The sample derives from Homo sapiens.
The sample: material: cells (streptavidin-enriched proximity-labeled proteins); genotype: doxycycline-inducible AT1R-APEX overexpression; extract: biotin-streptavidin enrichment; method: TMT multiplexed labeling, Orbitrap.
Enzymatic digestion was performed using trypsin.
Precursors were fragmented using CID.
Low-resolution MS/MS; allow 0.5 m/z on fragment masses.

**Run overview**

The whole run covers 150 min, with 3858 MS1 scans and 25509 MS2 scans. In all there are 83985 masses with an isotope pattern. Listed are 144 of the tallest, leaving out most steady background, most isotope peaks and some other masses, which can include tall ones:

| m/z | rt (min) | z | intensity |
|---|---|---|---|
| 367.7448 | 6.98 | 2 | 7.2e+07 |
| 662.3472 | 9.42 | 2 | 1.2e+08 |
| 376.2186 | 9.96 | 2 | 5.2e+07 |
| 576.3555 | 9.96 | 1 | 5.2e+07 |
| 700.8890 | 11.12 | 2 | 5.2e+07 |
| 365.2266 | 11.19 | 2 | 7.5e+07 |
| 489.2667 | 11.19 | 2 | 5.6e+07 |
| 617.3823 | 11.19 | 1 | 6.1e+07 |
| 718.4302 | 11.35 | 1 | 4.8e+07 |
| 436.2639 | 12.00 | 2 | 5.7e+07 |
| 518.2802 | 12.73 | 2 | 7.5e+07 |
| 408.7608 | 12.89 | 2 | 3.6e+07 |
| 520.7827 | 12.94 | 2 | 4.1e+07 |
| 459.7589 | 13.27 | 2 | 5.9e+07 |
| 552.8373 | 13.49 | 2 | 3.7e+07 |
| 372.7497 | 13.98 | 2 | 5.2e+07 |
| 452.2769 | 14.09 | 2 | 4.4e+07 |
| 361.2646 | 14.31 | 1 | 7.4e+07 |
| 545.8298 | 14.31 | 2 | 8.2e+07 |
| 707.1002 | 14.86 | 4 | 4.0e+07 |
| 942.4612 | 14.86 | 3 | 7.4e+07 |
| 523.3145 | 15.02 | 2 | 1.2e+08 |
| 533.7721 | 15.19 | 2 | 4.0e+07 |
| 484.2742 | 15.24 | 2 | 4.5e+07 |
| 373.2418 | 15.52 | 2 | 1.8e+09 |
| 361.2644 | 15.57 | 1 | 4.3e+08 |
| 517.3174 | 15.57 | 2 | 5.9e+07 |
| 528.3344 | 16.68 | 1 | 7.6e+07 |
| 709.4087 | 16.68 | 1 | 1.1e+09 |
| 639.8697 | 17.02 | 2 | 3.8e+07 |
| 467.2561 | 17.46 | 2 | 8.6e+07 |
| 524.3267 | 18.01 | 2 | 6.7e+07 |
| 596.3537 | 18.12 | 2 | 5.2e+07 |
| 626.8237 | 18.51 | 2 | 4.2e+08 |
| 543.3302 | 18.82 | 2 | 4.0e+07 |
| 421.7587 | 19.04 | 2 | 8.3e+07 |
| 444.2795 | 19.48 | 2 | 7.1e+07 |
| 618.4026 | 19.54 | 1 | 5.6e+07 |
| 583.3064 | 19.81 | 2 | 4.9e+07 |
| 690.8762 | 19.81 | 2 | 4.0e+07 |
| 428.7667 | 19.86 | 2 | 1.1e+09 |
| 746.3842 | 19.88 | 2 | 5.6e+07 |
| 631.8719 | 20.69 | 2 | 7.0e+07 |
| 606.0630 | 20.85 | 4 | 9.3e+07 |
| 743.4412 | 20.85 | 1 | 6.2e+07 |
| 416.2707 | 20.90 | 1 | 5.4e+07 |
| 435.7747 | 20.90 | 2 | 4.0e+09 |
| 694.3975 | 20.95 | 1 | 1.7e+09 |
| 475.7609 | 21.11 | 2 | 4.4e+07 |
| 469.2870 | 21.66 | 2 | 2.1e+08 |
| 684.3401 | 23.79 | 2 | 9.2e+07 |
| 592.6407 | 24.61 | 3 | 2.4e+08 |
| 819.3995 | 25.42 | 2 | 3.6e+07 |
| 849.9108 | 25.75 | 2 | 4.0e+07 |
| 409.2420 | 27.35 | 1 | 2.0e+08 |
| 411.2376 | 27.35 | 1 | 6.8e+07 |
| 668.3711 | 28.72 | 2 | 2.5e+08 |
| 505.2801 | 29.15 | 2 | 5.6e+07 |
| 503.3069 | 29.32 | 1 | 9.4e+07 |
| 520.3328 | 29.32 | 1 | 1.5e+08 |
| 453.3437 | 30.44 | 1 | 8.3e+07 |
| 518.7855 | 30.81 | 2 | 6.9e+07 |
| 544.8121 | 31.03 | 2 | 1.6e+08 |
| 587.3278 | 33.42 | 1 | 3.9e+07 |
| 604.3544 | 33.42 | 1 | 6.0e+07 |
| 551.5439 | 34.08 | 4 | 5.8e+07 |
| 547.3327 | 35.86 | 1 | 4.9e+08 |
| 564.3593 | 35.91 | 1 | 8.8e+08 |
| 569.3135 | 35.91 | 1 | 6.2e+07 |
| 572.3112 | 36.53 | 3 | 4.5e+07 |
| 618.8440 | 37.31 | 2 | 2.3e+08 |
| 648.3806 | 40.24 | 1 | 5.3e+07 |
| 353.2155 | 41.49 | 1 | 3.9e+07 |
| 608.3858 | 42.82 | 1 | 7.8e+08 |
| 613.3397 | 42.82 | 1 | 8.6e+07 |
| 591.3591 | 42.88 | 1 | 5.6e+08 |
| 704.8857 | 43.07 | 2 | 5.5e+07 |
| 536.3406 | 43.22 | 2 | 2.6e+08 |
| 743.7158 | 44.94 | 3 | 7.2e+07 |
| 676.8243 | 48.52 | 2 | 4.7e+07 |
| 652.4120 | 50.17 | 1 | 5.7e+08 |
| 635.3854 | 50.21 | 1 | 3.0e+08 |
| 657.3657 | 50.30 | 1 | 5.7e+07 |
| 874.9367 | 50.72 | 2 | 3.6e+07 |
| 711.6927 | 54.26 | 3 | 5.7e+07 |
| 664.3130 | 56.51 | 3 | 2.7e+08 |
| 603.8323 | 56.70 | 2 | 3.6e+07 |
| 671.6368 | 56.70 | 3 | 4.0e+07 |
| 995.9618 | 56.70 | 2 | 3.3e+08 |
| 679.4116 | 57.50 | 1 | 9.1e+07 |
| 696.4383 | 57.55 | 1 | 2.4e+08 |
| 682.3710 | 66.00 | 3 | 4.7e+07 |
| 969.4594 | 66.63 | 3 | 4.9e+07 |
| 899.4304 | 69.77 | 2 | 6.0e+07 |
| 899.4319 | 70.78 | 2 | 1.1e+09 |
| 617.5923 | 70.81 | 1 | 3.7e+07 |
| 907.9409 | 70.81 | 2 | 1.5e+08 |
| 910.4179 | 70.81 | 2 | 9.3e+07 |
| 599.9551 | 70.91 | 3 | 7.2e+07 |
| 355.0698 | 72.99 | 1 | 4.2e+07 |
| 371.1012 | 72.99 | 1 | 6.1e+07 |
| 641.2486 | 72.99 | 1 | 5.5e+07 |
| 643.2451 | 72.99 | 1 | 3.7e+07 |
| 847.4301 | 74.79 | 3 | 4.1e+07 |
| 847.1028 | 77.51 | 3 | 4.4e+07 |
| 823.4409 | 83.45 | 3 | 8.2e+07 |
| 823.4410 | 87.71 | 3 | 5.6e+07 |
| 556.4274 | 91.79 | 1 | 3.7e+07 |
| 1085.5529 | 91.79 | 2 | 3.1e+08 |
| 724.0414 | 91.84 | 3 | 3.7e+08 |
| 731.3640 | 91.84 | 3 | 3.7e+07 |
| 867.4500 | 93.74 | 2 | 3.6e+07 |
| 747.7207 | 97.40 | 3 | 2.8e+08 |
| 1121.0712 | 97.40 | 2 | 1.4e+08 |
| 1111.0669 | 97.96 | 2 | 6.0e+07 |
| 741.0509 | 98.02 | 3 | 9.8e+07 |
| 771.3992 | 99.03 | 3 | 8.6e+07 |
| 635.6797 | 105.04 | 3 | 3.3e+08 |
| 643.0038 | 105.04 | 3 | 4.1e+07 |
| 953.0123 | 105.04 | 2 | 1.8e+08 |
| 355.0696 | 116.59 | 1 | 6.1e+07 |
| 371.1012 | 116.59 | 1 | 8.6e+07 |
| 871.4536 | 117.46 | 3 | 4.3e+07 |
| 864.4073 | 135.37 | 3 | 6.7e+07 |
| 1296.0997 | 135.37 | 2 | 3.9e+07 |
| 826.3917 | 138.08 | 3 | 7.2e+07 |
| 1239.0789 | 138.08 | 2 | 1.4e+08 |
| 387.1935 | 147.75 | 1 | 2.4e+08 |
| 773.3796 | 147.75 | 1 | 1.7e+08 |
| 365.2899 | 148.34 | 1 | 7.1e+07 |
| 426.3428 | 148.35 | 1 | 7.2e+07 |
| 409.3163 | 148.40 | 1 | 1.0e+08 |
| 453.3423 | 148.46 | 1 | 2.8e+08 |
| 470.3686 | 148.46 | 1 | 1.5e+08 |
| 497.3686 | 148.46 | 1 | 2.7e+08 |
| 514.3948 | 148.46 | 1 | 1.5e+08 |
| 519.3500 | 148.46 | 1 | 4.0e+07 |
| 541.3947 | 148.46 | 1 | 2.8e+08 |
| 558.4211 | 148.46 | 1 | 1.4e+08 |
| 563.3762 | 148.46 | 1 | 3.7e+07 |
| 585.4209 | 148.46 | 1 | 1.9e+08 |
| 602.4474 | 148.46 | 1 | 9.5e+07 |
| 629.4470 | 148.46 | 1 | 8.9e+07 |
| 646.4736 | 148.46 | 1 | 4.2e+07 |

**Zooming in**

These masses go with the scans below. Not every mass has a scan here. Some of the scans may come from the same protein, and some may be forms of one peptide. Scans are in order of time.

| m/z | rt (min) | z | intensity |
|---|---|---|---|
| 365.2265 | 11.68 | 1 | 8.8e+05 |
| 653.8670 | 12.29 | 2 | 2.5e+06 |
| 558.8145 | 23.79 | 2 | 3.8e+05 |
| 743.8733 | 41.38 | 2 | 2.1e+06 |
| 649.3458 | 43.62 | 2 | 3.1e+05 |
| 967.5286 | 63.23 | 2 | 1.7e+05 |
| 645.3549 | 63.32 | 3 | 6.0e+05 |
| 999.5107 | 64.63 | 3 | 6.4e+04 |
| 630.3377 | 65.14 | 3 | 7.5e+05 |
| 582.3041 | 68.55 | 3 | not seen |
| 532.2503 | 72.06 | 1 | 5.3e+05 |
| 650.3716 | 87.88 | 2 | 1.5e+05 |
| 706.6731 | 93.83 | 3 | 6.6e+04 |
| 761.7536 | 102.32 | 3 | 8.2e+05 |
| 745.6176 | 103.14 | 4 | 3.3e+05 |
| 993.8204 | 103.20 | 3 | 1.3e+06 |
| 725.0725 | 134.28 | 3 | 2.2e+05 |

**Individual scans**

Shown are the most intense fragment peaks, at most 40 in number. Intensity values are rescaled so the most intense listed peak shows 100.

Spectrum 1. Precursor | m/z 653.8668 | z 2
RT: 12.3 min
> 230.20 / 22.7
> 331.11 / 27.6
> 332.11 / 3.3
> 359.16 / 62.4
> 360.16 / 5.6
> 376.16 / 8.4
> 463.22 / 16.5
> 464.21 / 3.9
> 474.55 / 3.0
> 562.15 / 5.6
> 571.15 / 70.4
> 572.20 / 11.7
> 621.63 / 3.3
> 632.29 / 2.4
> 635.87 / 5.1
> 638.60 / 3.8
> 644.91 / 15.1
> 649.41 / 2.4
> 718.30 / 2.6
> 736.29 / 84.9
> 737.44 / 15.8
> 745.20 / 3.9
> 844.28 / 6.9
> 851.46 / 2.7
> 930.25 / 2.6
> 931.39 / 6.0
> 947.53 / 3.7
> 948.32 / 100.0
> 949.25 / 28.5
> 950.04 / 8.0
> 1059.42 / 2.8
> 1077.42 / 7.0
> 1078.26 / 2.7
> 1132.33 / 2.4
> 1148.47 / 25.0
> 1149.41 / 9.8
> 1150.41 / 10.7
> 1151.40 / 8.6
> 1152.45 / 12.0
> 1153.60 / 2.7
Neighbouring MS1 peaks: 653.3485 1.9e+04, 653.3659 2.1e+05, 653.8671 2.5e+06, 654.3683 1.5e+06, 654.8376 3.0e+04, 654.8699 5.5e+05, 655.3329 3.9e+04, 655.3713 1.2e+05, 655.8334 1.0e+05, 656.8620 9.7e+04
Peptide call: (+229.16)-EPDSSVSK(+229.16)
Confidence: high
Source protein: Splicing regulatory glutamine/lysine-rich protein 1 (SREK1, Q8WXA9)
What each peak is: [(331.11, "a1"), (359.16, "b1"), (360.16, "b1 iso1"), (376.16, "y1"), (463.22, "y2"), (464.21, "y2 iso1"), (474.55, "y7++"), (562.15, "y3"), (571.15, "b3"), (572.20, "b3 iso1"), (632.29, "y4-NH3"), (644.91, "p-H2O++"), (649.41, "y4"), (718.30, "y5-H2O"), (736.29, "y5"), (737.44, "y5 iso1"), (745.20, "b5"), (844.28, "b6"), (851.46, "y6"), (948.32, "y7"), (949.25, "y7 iso1")]

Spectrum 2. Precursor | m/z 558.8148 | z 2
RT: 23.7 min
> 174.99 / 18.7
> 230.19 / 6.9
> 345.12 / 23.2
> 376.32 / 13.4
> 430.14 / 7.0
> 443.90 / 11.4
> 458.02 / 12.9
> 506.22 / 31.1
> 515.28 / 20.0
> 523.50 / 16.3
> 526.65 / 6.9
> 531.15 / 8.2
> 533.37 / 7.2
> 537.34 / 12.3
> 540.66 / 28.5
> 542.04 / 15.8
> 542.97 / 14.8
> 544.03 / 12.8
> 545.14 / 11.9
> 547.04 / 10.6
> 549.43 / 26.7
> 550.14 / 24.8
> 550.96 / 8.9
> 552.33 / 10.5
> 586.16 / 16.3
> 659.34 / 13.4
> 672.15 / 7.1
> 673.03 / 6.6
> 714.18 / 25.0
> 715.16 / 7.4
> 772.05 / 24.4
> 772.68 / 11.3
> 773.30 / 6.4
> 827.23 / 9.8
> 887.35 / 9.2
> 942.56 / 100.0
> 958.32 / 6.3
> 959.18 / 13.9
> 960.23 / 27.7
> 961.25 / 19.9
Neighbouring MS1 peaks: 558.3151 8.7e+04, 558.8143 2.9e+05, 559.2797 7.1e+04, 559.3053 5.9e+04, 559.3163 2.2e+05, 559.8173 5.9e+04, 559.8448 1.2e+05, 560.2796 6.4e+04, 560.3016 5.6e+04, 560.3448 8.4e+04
Peptide call: (+229.16)-DLGAQLDR
Confidence: high
Source protein: Arf-GAP with coiled-coil, ANK repeat and PH domain-containing protein 2 (ACAP2, Q15057)
What each peak is: [(174.99, "y1"), (345.12, "b1"), (430.14, "a2"), (458.02, "b2"), (515.28, "b3"), (531.15, "y4"), (586.16, "b4"), (659.34, "y6"), (714.18, "b5"), (715.16, "b5 iso1"), (827.23, "b6"), (942.56, "b7")]

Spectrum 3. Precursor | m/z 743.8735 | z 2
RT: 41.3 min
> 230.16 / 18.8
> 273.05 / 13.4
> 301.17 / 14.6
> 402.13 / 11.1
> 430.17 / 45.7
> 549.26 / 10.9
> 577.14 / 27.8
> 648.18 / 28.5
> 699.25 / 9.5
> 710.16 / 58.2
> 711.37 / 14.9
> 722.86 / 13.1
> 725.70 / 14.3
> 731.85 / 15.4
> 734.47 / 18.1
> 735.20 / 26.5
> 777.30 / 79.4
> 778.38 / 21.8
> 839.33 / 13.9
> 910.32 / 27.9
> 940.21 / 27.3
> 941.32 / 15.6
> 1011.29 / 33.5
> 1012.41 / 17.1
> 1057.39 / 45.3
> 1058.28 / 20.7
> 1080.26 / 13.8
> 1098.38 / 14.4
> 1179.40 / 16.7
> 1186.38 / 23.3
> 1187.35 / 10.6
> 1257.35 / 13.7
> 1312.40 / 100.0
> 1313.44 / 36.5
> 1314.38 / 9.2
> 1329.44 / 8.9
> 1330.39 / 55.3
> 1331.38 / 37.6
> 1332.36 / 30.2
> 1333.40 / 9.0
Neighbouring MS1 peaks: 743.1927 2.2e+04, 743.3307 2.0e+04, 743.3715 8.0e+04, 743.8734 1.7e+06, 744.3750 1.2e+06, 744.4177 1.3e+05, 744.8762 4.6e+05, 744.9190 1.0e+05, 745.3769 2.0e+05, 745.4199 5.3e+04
Peptide call: (+229.16)-AEFAEYASVDR
Confidence: high
Source protein: Phosphoprotein associated with glycosphingolipid-enriched microdomains 1 (PAG1, Q9NWQ8)
What each peak is: [(273.05, "a1"), (301.17, "b1"), (402.13, "a2"), (430.17, "b2"), (549.26, "a3"), (577.14, "b3"), (648.18, "b4"), (710.16, "y6"), (734.47, "p-H2O++"), (777.30, "b5"), (778.38, "b5 iso1"), (839.33, "y7"), (910.32, "y8"), (940.21, "b6"), (941.32, "b6 iso1"), (1011.29, "b7"), (1012.41, "b7 iso1"), (1057.39, "y9"), (1058.28, "y9 iso1"), (1080.26, "b8-H2O"), (1098.38, "b8"), (1179.40, "b9-H2O"), (1186.38, "y10"), (1187.35, "y10 iso1"), (1312.40, "b10"), (1313.44, "b10 iso1")]

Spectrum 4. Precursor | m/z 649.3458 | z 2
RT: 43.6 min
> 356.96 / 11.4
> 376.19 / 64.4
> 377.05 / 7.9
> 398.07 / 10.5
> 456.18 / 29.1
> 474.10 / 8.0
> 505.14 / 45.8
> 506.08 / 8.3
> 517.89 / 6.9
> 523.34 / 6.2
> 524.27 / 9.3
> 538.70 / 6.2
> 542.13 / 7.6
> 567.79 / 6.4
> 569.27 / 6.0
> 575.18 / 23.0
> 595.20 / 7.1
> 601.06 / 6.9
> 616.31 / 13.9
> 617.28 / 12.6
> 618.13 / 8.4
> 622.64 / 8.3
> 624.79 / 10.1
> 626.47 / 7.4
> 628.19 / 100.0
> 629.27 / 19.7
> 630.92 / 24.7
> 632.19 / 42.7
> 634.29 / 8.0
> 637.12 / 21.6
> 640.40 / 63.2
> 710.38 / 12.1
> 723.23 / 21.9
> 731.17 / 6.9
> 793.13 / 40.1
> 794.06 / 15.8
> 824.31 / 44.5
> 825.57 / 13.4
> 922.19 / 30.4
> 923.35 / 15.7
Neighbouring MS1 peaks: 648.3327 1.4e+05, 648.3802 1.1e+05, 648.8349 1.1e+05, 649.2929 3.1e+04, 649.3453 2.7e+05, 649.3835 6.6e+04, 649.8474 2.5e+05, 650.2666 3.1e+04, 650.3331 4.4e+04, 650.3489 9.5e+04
Peptide call: (+42.01)-SSASVTAFEK(+229.16)
Confidence: high
Source protein: HAUS augmin-like complex subunit 6 (HAUS6, Q7Z4H7)
What each peak is: [(356.96, "b4-H2O"), (376.19, "y1"), (377.05, "y1 iso1"), (474.10, "b5"), (505.14, "y2"), (506.08, "y2 iso1"), (575.18, "b6"), (628.19, "b7-H2O"), (629.27, "b7-H2O iso1"), (634.29, "y3-H2O"), (640.40, "p-H2O++"), (723.23, "y4"), (793.13, "b8"), (794.06, "b8 iso1"), (824.31, "y5"), (922.19, "b9"), (923.35, "y6")]

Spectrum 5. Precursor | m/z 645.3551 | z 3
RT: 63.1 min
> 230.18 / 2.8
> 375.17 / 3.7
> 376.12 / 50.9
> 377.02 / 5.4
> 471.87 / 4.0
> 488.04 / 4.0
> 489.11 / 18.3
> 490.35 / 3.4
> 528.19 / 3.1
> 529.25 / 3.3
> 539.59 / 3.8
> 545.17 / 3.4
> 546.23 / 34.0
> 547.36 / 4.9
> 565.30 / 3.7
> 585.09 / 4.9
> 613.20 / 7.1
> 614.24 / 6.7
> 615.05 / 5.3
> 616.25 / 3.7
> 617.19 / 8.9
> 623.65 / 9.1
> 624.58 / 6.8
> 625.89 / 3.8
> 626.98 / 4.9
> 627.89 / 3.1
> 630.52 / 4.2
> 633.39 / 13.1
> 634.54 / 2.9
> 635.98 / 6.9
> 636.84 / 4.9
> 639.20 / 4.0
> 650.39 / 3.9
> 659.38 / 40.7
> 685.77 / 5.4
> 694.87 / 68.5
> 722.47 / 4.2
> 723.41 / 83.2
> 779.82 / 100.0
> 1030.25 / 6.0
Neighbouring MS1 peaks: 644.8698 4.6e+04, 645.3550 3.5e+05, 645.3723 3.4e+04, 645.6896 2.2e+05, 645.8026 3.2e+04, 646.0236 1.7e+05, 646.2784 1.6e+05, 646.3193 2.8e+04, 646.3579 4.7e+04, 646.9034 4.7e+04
Peptide call: (+229.16)-ELLSNDESEAAGLK(+229.16)
Confidence: high
Source protein: PH and SEC7 domain-containing protein 3 (PSD3, Q9NYI0)
What each peak is: [(376.12, "y1"), (377.02, "y1 iso1"), (489.11, "y2"), (528.19, "y3-H2O"), (546.23, "y3"), (547.36, "y3 iso1"), (585.09, "b3"), (617.19, "y4"), (623.65, "b9++"), (659.38, "b10++"), (694.87, "b11++"), (723.41, "b12++"), (779.82, "b13++"), (1030.25, "b7")]

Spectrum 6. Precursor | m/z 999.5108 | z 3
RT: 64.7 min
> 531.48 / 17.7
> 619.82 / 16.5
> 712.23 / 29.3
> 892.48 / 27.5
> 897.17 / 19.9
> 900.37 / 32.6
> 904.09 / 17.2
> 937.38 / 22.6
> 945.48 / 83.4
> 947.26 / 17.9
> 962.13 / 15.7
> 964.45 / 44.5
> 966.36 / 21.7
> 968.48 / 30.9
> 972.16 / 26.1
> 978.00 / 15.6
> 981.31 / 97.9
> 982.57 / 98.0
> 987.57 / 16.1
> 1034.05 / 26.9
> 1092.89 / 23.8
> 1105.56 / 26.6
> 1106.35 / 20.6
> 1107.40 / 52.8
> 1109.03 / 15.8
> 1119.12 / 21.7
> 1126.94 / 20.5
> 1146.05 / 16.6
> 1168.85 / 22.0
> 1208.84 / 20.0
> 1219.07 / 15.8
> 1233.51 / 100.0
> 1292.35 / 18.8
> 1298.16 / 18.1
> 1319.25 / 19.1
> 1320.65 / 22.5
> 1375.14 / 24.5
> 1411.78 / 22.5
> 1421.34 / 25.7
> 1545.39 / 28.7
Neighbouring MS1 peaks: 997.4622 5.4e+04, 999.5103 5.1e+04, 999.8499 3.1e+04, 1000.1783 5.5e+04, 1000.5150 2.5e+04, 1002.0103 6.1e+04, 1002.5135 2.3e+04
Peptide call: (+229.16)-STLPPAGRPSEEPEPDYEAIQTLNR
Confidence: low
Source protein: Phosphoprotein associated with glycosphingolipid-enriched microdomains 1 (PAG1, Q9NWQ8), if the peptide is right
What each peak is: [(945.48, "b16++"), (1107.40, "y9"), (1126.94, "b19++"), (1233.51, "y22++"), (1298.16, "b22++"), (1319.25, "y11"), (1411.78, "b24++"), (1545.39, "y13")]

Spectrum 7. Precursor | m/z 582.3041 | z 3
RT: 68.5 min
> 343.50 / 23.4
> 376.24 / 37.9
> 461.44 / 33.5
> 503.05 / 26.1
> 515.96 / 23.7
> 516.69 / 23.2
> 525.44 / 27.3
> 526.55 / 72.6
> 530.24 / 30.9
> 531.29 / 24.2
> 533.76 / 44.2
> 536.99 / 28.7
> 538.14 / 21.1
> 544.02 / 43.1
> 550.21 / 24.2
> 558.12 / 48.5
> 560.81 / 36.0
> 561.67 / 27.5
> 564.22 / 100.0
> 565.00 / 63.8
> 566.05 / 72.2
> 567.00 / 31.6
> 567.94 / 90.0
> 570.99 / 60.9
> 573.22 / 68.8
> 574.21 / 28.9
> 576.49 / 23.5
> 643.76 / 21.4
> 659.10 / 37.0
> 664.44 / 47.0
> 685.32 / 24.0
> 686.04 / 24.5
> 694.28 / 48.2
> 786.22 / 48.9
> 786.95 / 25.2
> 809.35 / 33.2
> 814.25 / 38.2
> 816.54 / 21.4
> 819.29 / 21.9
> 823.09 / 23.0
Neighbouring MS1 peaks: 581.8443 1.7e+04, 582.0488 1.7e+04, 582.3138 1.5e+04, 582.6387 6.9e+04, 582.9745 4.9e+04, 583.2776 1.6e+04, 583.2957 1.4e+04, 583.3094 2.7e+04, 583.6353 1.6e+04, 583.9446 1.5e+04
Peptide call: (+229.16)-TEVSYLEIYNER
Confidence: fairly high
Source protein: Kinesin-like protein KIF16B (KIF16B, Q96L93)
What each peak is: [(526.55, "b7++"), (550.21, "y8++"), (576.49, "p-H2O+++"), (643.76, "y10++"), (664.44, "b9++"), (694.28, "y5"), (786.22, "b11++"), (809.35, "b5")]

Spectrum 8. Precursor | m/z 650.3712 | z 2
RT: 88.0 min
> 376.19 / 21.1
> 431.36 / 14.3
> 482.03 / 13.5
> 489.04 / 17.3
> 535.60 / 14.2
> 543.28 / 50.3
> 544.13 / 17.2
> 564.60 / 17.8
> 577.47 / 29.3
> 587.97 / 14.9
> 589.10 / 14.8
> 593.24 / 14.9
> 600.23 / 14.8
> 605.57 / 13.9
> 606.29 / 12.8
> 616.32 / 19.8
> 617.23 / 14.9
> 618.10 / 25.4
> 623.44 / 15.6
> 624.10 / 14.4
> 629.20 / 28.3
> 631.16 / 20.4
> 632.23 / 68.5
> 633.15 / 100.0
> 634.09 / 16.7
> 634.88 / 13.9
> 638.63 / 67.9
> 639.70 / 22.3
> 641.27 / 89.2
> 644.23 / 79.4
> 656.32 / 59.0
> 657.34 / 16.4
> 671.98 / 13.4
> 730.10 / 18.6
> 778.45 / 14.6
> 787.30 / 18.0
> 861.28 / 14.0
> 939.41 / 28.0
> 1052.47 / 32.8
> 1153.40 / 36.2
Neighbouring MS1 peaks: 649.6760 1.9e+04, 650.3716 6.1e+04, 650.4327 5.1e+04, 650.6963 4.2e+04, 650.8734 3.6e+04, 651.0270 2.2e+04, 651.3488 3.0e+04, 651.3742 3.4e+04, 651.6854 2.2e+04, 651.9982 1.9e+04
Peptide call: (+229.16)-ELALPGELTQ
Confidence: high
Source protein: Vacuolar protein sorting-associated protein 26A (VPS26A, O75436)
What each peak is: [(543.28, "b3"), (544.13, "b3 iso1"), (641.27, "p-H2O++"), (644.23, "y6"), (656.32, "b4"), (657.34, "b4 iso1"), (939.41, "b7"), (1052.47, "b8")]

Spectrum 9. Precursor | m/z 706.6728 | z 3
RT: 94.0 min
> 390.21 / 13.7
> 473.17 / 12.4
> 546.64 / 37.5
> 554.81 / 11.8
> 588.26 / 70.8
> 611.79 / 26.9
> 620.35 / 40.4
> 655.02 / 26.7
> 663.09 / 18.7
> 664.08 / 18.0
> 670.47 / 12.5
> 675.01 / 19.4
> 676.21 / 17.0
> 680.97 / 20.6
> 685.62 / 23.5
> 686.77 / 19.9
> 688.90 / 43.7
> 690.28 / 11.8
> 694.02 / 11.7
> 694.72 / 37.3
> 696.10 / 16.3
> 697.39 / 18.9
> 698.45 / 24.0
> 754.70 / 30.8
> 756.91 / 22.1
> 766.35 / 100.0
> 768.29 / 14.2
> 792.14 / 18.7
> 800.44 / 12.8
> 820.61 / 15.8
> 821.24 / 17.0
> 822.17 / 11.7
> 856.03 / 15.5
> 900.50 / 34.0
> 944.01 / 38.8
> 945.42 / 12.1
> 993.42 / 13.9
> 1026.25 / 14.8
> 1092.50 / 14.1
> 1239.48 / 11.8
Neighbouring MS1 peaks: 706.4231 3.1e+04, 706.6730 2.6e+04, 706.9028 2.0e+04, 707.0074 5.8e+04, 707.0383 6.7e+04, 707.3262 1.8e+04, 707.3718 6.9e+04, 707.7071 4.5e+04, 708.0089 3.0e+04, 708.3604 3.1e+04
Peptide call: (+229.16)-VC(+57.02)EVEFVFSEGSEASGR
Confidence: fairly high
Source protein: Leucine-rich repeat and WD repeat-containing protein 1 (LRWD1, Q9UFC0)
What each peak is: [(390.21, "y4"), (588.26, "y6-H2O"), (620.35, "b8++"), (655.02, "b9-H2O++"), (756.91, "b11++"), (800.44, "b12++"), (856.03, "b13-H2O++"), (900.50, "b14++"), (944.01, "b15++"), (993.42, "b6"), (1026.25, "y10"), (1092.50, "b7"), (1239.48, "b8")]

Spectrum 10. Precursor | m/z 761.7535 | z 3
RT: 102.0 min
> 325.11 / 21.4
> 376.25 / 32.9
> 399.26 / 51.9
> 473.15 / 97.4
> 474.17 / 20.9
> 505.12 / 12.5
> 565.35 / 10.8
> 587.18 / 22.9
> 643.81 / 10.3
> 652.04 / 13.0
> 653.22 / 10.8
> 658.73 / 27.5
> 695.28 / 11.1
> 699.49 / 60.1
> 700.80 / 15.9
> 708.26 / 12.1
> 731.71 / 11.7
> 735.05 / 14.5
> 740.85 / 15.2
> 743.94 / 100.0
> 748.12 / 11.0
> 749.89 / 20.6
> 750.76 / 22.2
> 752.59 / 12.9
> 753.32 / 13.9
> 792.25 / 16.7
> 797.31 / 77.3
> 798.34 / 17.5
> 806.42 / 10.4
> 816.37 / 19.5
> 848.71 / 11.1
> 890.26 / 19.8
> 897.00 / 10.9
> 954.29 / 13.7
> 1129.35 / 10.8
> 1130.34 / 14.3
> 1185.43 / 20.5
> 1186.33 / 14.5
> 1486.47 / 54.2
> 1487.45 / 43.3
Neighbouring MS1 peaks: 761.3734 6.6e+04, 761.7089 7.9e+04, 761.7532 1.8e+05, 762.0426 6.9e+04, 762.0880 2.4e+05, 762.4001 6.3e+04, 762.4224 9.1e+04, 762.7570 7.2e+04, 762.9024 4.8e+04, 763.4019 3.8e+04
Peptide call: none found

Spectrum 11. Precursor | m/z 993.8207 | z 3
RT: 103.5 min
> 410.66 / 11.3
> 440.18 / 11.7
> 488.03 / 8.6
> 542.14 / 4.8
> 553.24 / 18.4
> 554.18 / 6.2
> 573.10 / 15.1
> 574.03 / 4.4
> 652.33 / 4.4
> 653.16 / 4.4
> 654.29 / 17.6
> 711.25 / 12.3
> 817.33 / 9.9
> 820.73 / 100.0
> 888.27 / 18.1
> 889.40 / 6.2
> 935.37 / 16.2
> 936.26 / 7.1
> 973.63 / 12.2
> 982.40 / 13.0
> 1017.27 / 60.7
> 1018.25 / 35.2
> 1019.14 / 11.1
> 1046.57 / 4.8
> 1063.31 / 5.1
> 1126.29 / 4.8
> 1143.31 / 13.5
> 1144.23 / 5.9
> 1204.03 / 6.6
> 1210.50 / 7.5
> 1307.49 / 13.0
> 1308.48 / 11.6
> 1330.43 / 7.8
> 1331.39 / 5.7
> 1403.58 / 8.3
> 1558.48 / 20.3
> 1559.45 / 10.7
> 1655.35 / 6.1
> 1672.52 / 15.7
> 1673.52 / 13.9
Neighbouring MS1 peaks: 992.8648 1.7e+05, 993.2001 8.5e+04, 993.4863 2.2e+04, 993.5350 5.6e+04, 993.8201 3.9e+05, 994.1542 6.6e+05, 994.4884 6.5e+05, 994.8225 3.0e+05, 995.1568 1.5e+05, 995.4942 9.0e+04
Peptide call: (+229.16)-DGGNPFAEPSELDNPFQDPAVIQHR
Confidence: high
Source protein: Secretory carrier-associated membrane protein 3 (SCAMP3, O14828)
What each peak is: [(410.66, "y7++"), (440.18, "y3"), (553.24, "y4"), (554.18, "y4 iso1"), (573.10, "b4"), (574.03, "b4 iso1"), (652.33, "y5"), (653.16, "b5-NH3"), (654.29, "y11++"), (711.25, "y12++"), (817.33, "b6"), (820.73, "y7"), (888.27, "b7"), (889.40, "b7 iso1"), (935.37, "y8"), (936.26, "y8 iso1"), (982.40, "y17++"), (1017.27, "b8"), (1018.25, "b8 iso1"), (1063.31, "y9"), (1204.03, "y21++"), (1210.50, "y10"), (1307.49, "y11"), (1308.48, "y11 iso1"), (1330.43, "b11"), (1331.39, "b11 iso1"), (1403.58, "b24++ or y12-H2O"), (1558.48, "b13"), (1559.45, "b13 iso1"), (1672.52, "b14"), (1673.52, "b14 iso1")]

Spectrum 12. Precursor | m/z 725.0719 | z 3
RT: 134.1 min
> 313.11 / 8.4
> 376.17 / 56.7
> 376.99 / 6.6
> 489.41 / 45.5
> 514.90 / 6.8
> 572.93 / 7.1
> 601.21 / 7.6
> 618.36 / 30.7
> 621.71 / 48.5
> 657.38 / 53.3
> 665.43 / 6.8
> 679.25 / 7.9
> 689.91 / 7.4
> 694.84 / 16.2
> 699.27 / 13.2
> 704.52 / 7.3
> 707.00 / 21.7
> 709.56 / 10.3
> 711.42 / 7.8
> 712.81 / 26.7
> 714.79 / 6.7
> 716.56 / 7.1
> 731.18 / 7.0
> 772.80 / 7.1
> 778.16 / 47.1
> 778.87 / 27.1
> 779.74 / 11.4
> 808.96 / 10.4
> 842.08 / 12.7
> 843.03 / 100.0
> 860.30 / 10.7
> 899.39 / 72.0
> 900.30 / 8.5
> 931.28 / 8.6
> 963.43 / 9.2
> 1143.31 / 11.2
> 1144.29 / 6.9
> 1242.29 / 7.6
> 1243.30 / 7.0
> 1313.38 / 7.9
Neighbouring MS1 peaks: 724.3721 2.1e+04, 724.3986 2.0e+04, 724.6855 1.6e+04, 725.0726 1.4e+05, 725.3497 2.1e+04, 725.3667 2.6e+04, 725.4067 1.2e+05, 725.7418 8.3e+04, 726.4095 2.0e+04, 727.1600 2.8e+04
Peptide call: (+229.16)-AALEEVEGDVAELELK(+229.16)
Confidence: high
Source protein: Arf-GAP with coiled-coil, ANK repeat and PH domain-containing protein 2 (ACAP2, Q15057)
What each peak is: [(376.17, "y1"), (376.99, "y1 iso1"), (489.41, "y2"), (514.90, "b8++"), (572.93, "y8++"), (601.21, "y3-NH3"), (618.36, "y3"), (621.71, "b10++"), (657.38, "b11++"), (707.00, "y11-H2O++ or y11-NH3++"), (712.81, "b12-H2O++"), (731.18, "y4"), (778.16, "b13++"), (842.08, "b6"), (843.03, "b14++"), (860.30, "y5"), (899.39, "b15++"), (931.28, "y6"), (1143.31, "b9"), (1144.29, "b9 iso1"), (1242.29, "b10"), (1243.30, "b10 iso1"), (1313.38, "b11")]

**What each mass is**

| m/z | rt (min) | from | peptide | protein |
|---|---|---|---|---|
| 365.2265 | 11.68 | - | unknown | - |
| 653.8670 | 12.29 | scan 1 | (+229.16)-EPDSSVSK(+229.16) | SREK1 |
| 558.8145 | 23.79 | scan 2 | (+229.16)-DLGAQLDR | ACAP2 |
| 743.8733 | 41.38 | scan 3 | (+229.16)-AEFAEYASVDR | PAG1 |
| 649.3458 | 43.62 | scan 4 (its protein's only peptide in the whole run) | (+42.01)-SSASVTAFEK(+229.16) | HAUS6 (rests on one peptide) |
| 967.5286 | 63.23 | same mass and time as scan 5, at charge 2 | (+229.16)-ELLSNDESEAAGLK(+229.16) | PSD3 |
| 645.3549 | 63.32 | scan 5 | (+229.16)-ELLSNDESEAAGLK(+229.16) | PSD3 |
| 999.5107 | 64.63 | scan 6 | (+229.16)-STLPPAGRPSEEPEPDYEAIQTLNR (uncertain) | PAG1, if the peptide is right |
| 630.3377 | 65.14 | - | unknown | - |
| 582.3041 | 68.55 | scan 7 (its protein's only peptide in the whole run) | (+229.16)-TEVSYLEIYNER | KIF16B (rests on one peptide) |
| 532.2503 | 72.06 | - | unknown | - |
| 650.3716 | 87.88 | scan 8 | (+229.16)-ELALPGELTQ | VPS26A |
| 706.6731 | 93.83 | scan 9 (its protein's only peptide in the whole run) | (+229.16)-VC(+57.02)EVEFVFSEGSEASGR | LRWD1 (rests on one peptide) |
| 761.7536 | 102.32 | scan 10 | unknown | - |
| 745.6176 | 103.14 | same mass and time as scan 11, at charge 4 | (+229.16)-DGGNPFAEPSELDNPFQDPAVIQHR | SCAMP3 |
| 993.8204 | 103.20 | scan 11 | (+229.16)-DGGNPFAEPSELDNPFQDPAVIQHR | SCAMP3 |
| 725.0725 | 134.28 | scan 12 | (+229.16)-AALEEVEGDVAELELK(+229.16) | ACAP2 |

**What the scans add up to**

- Scans 2 and 12: 2 peptides of Arf-GAP with coiled-coil, ANK repeat and PH domain-containing protein 2 (ACAP2, Q15057). These scans cover residues 19-34 and 219-226 of its 778 residues.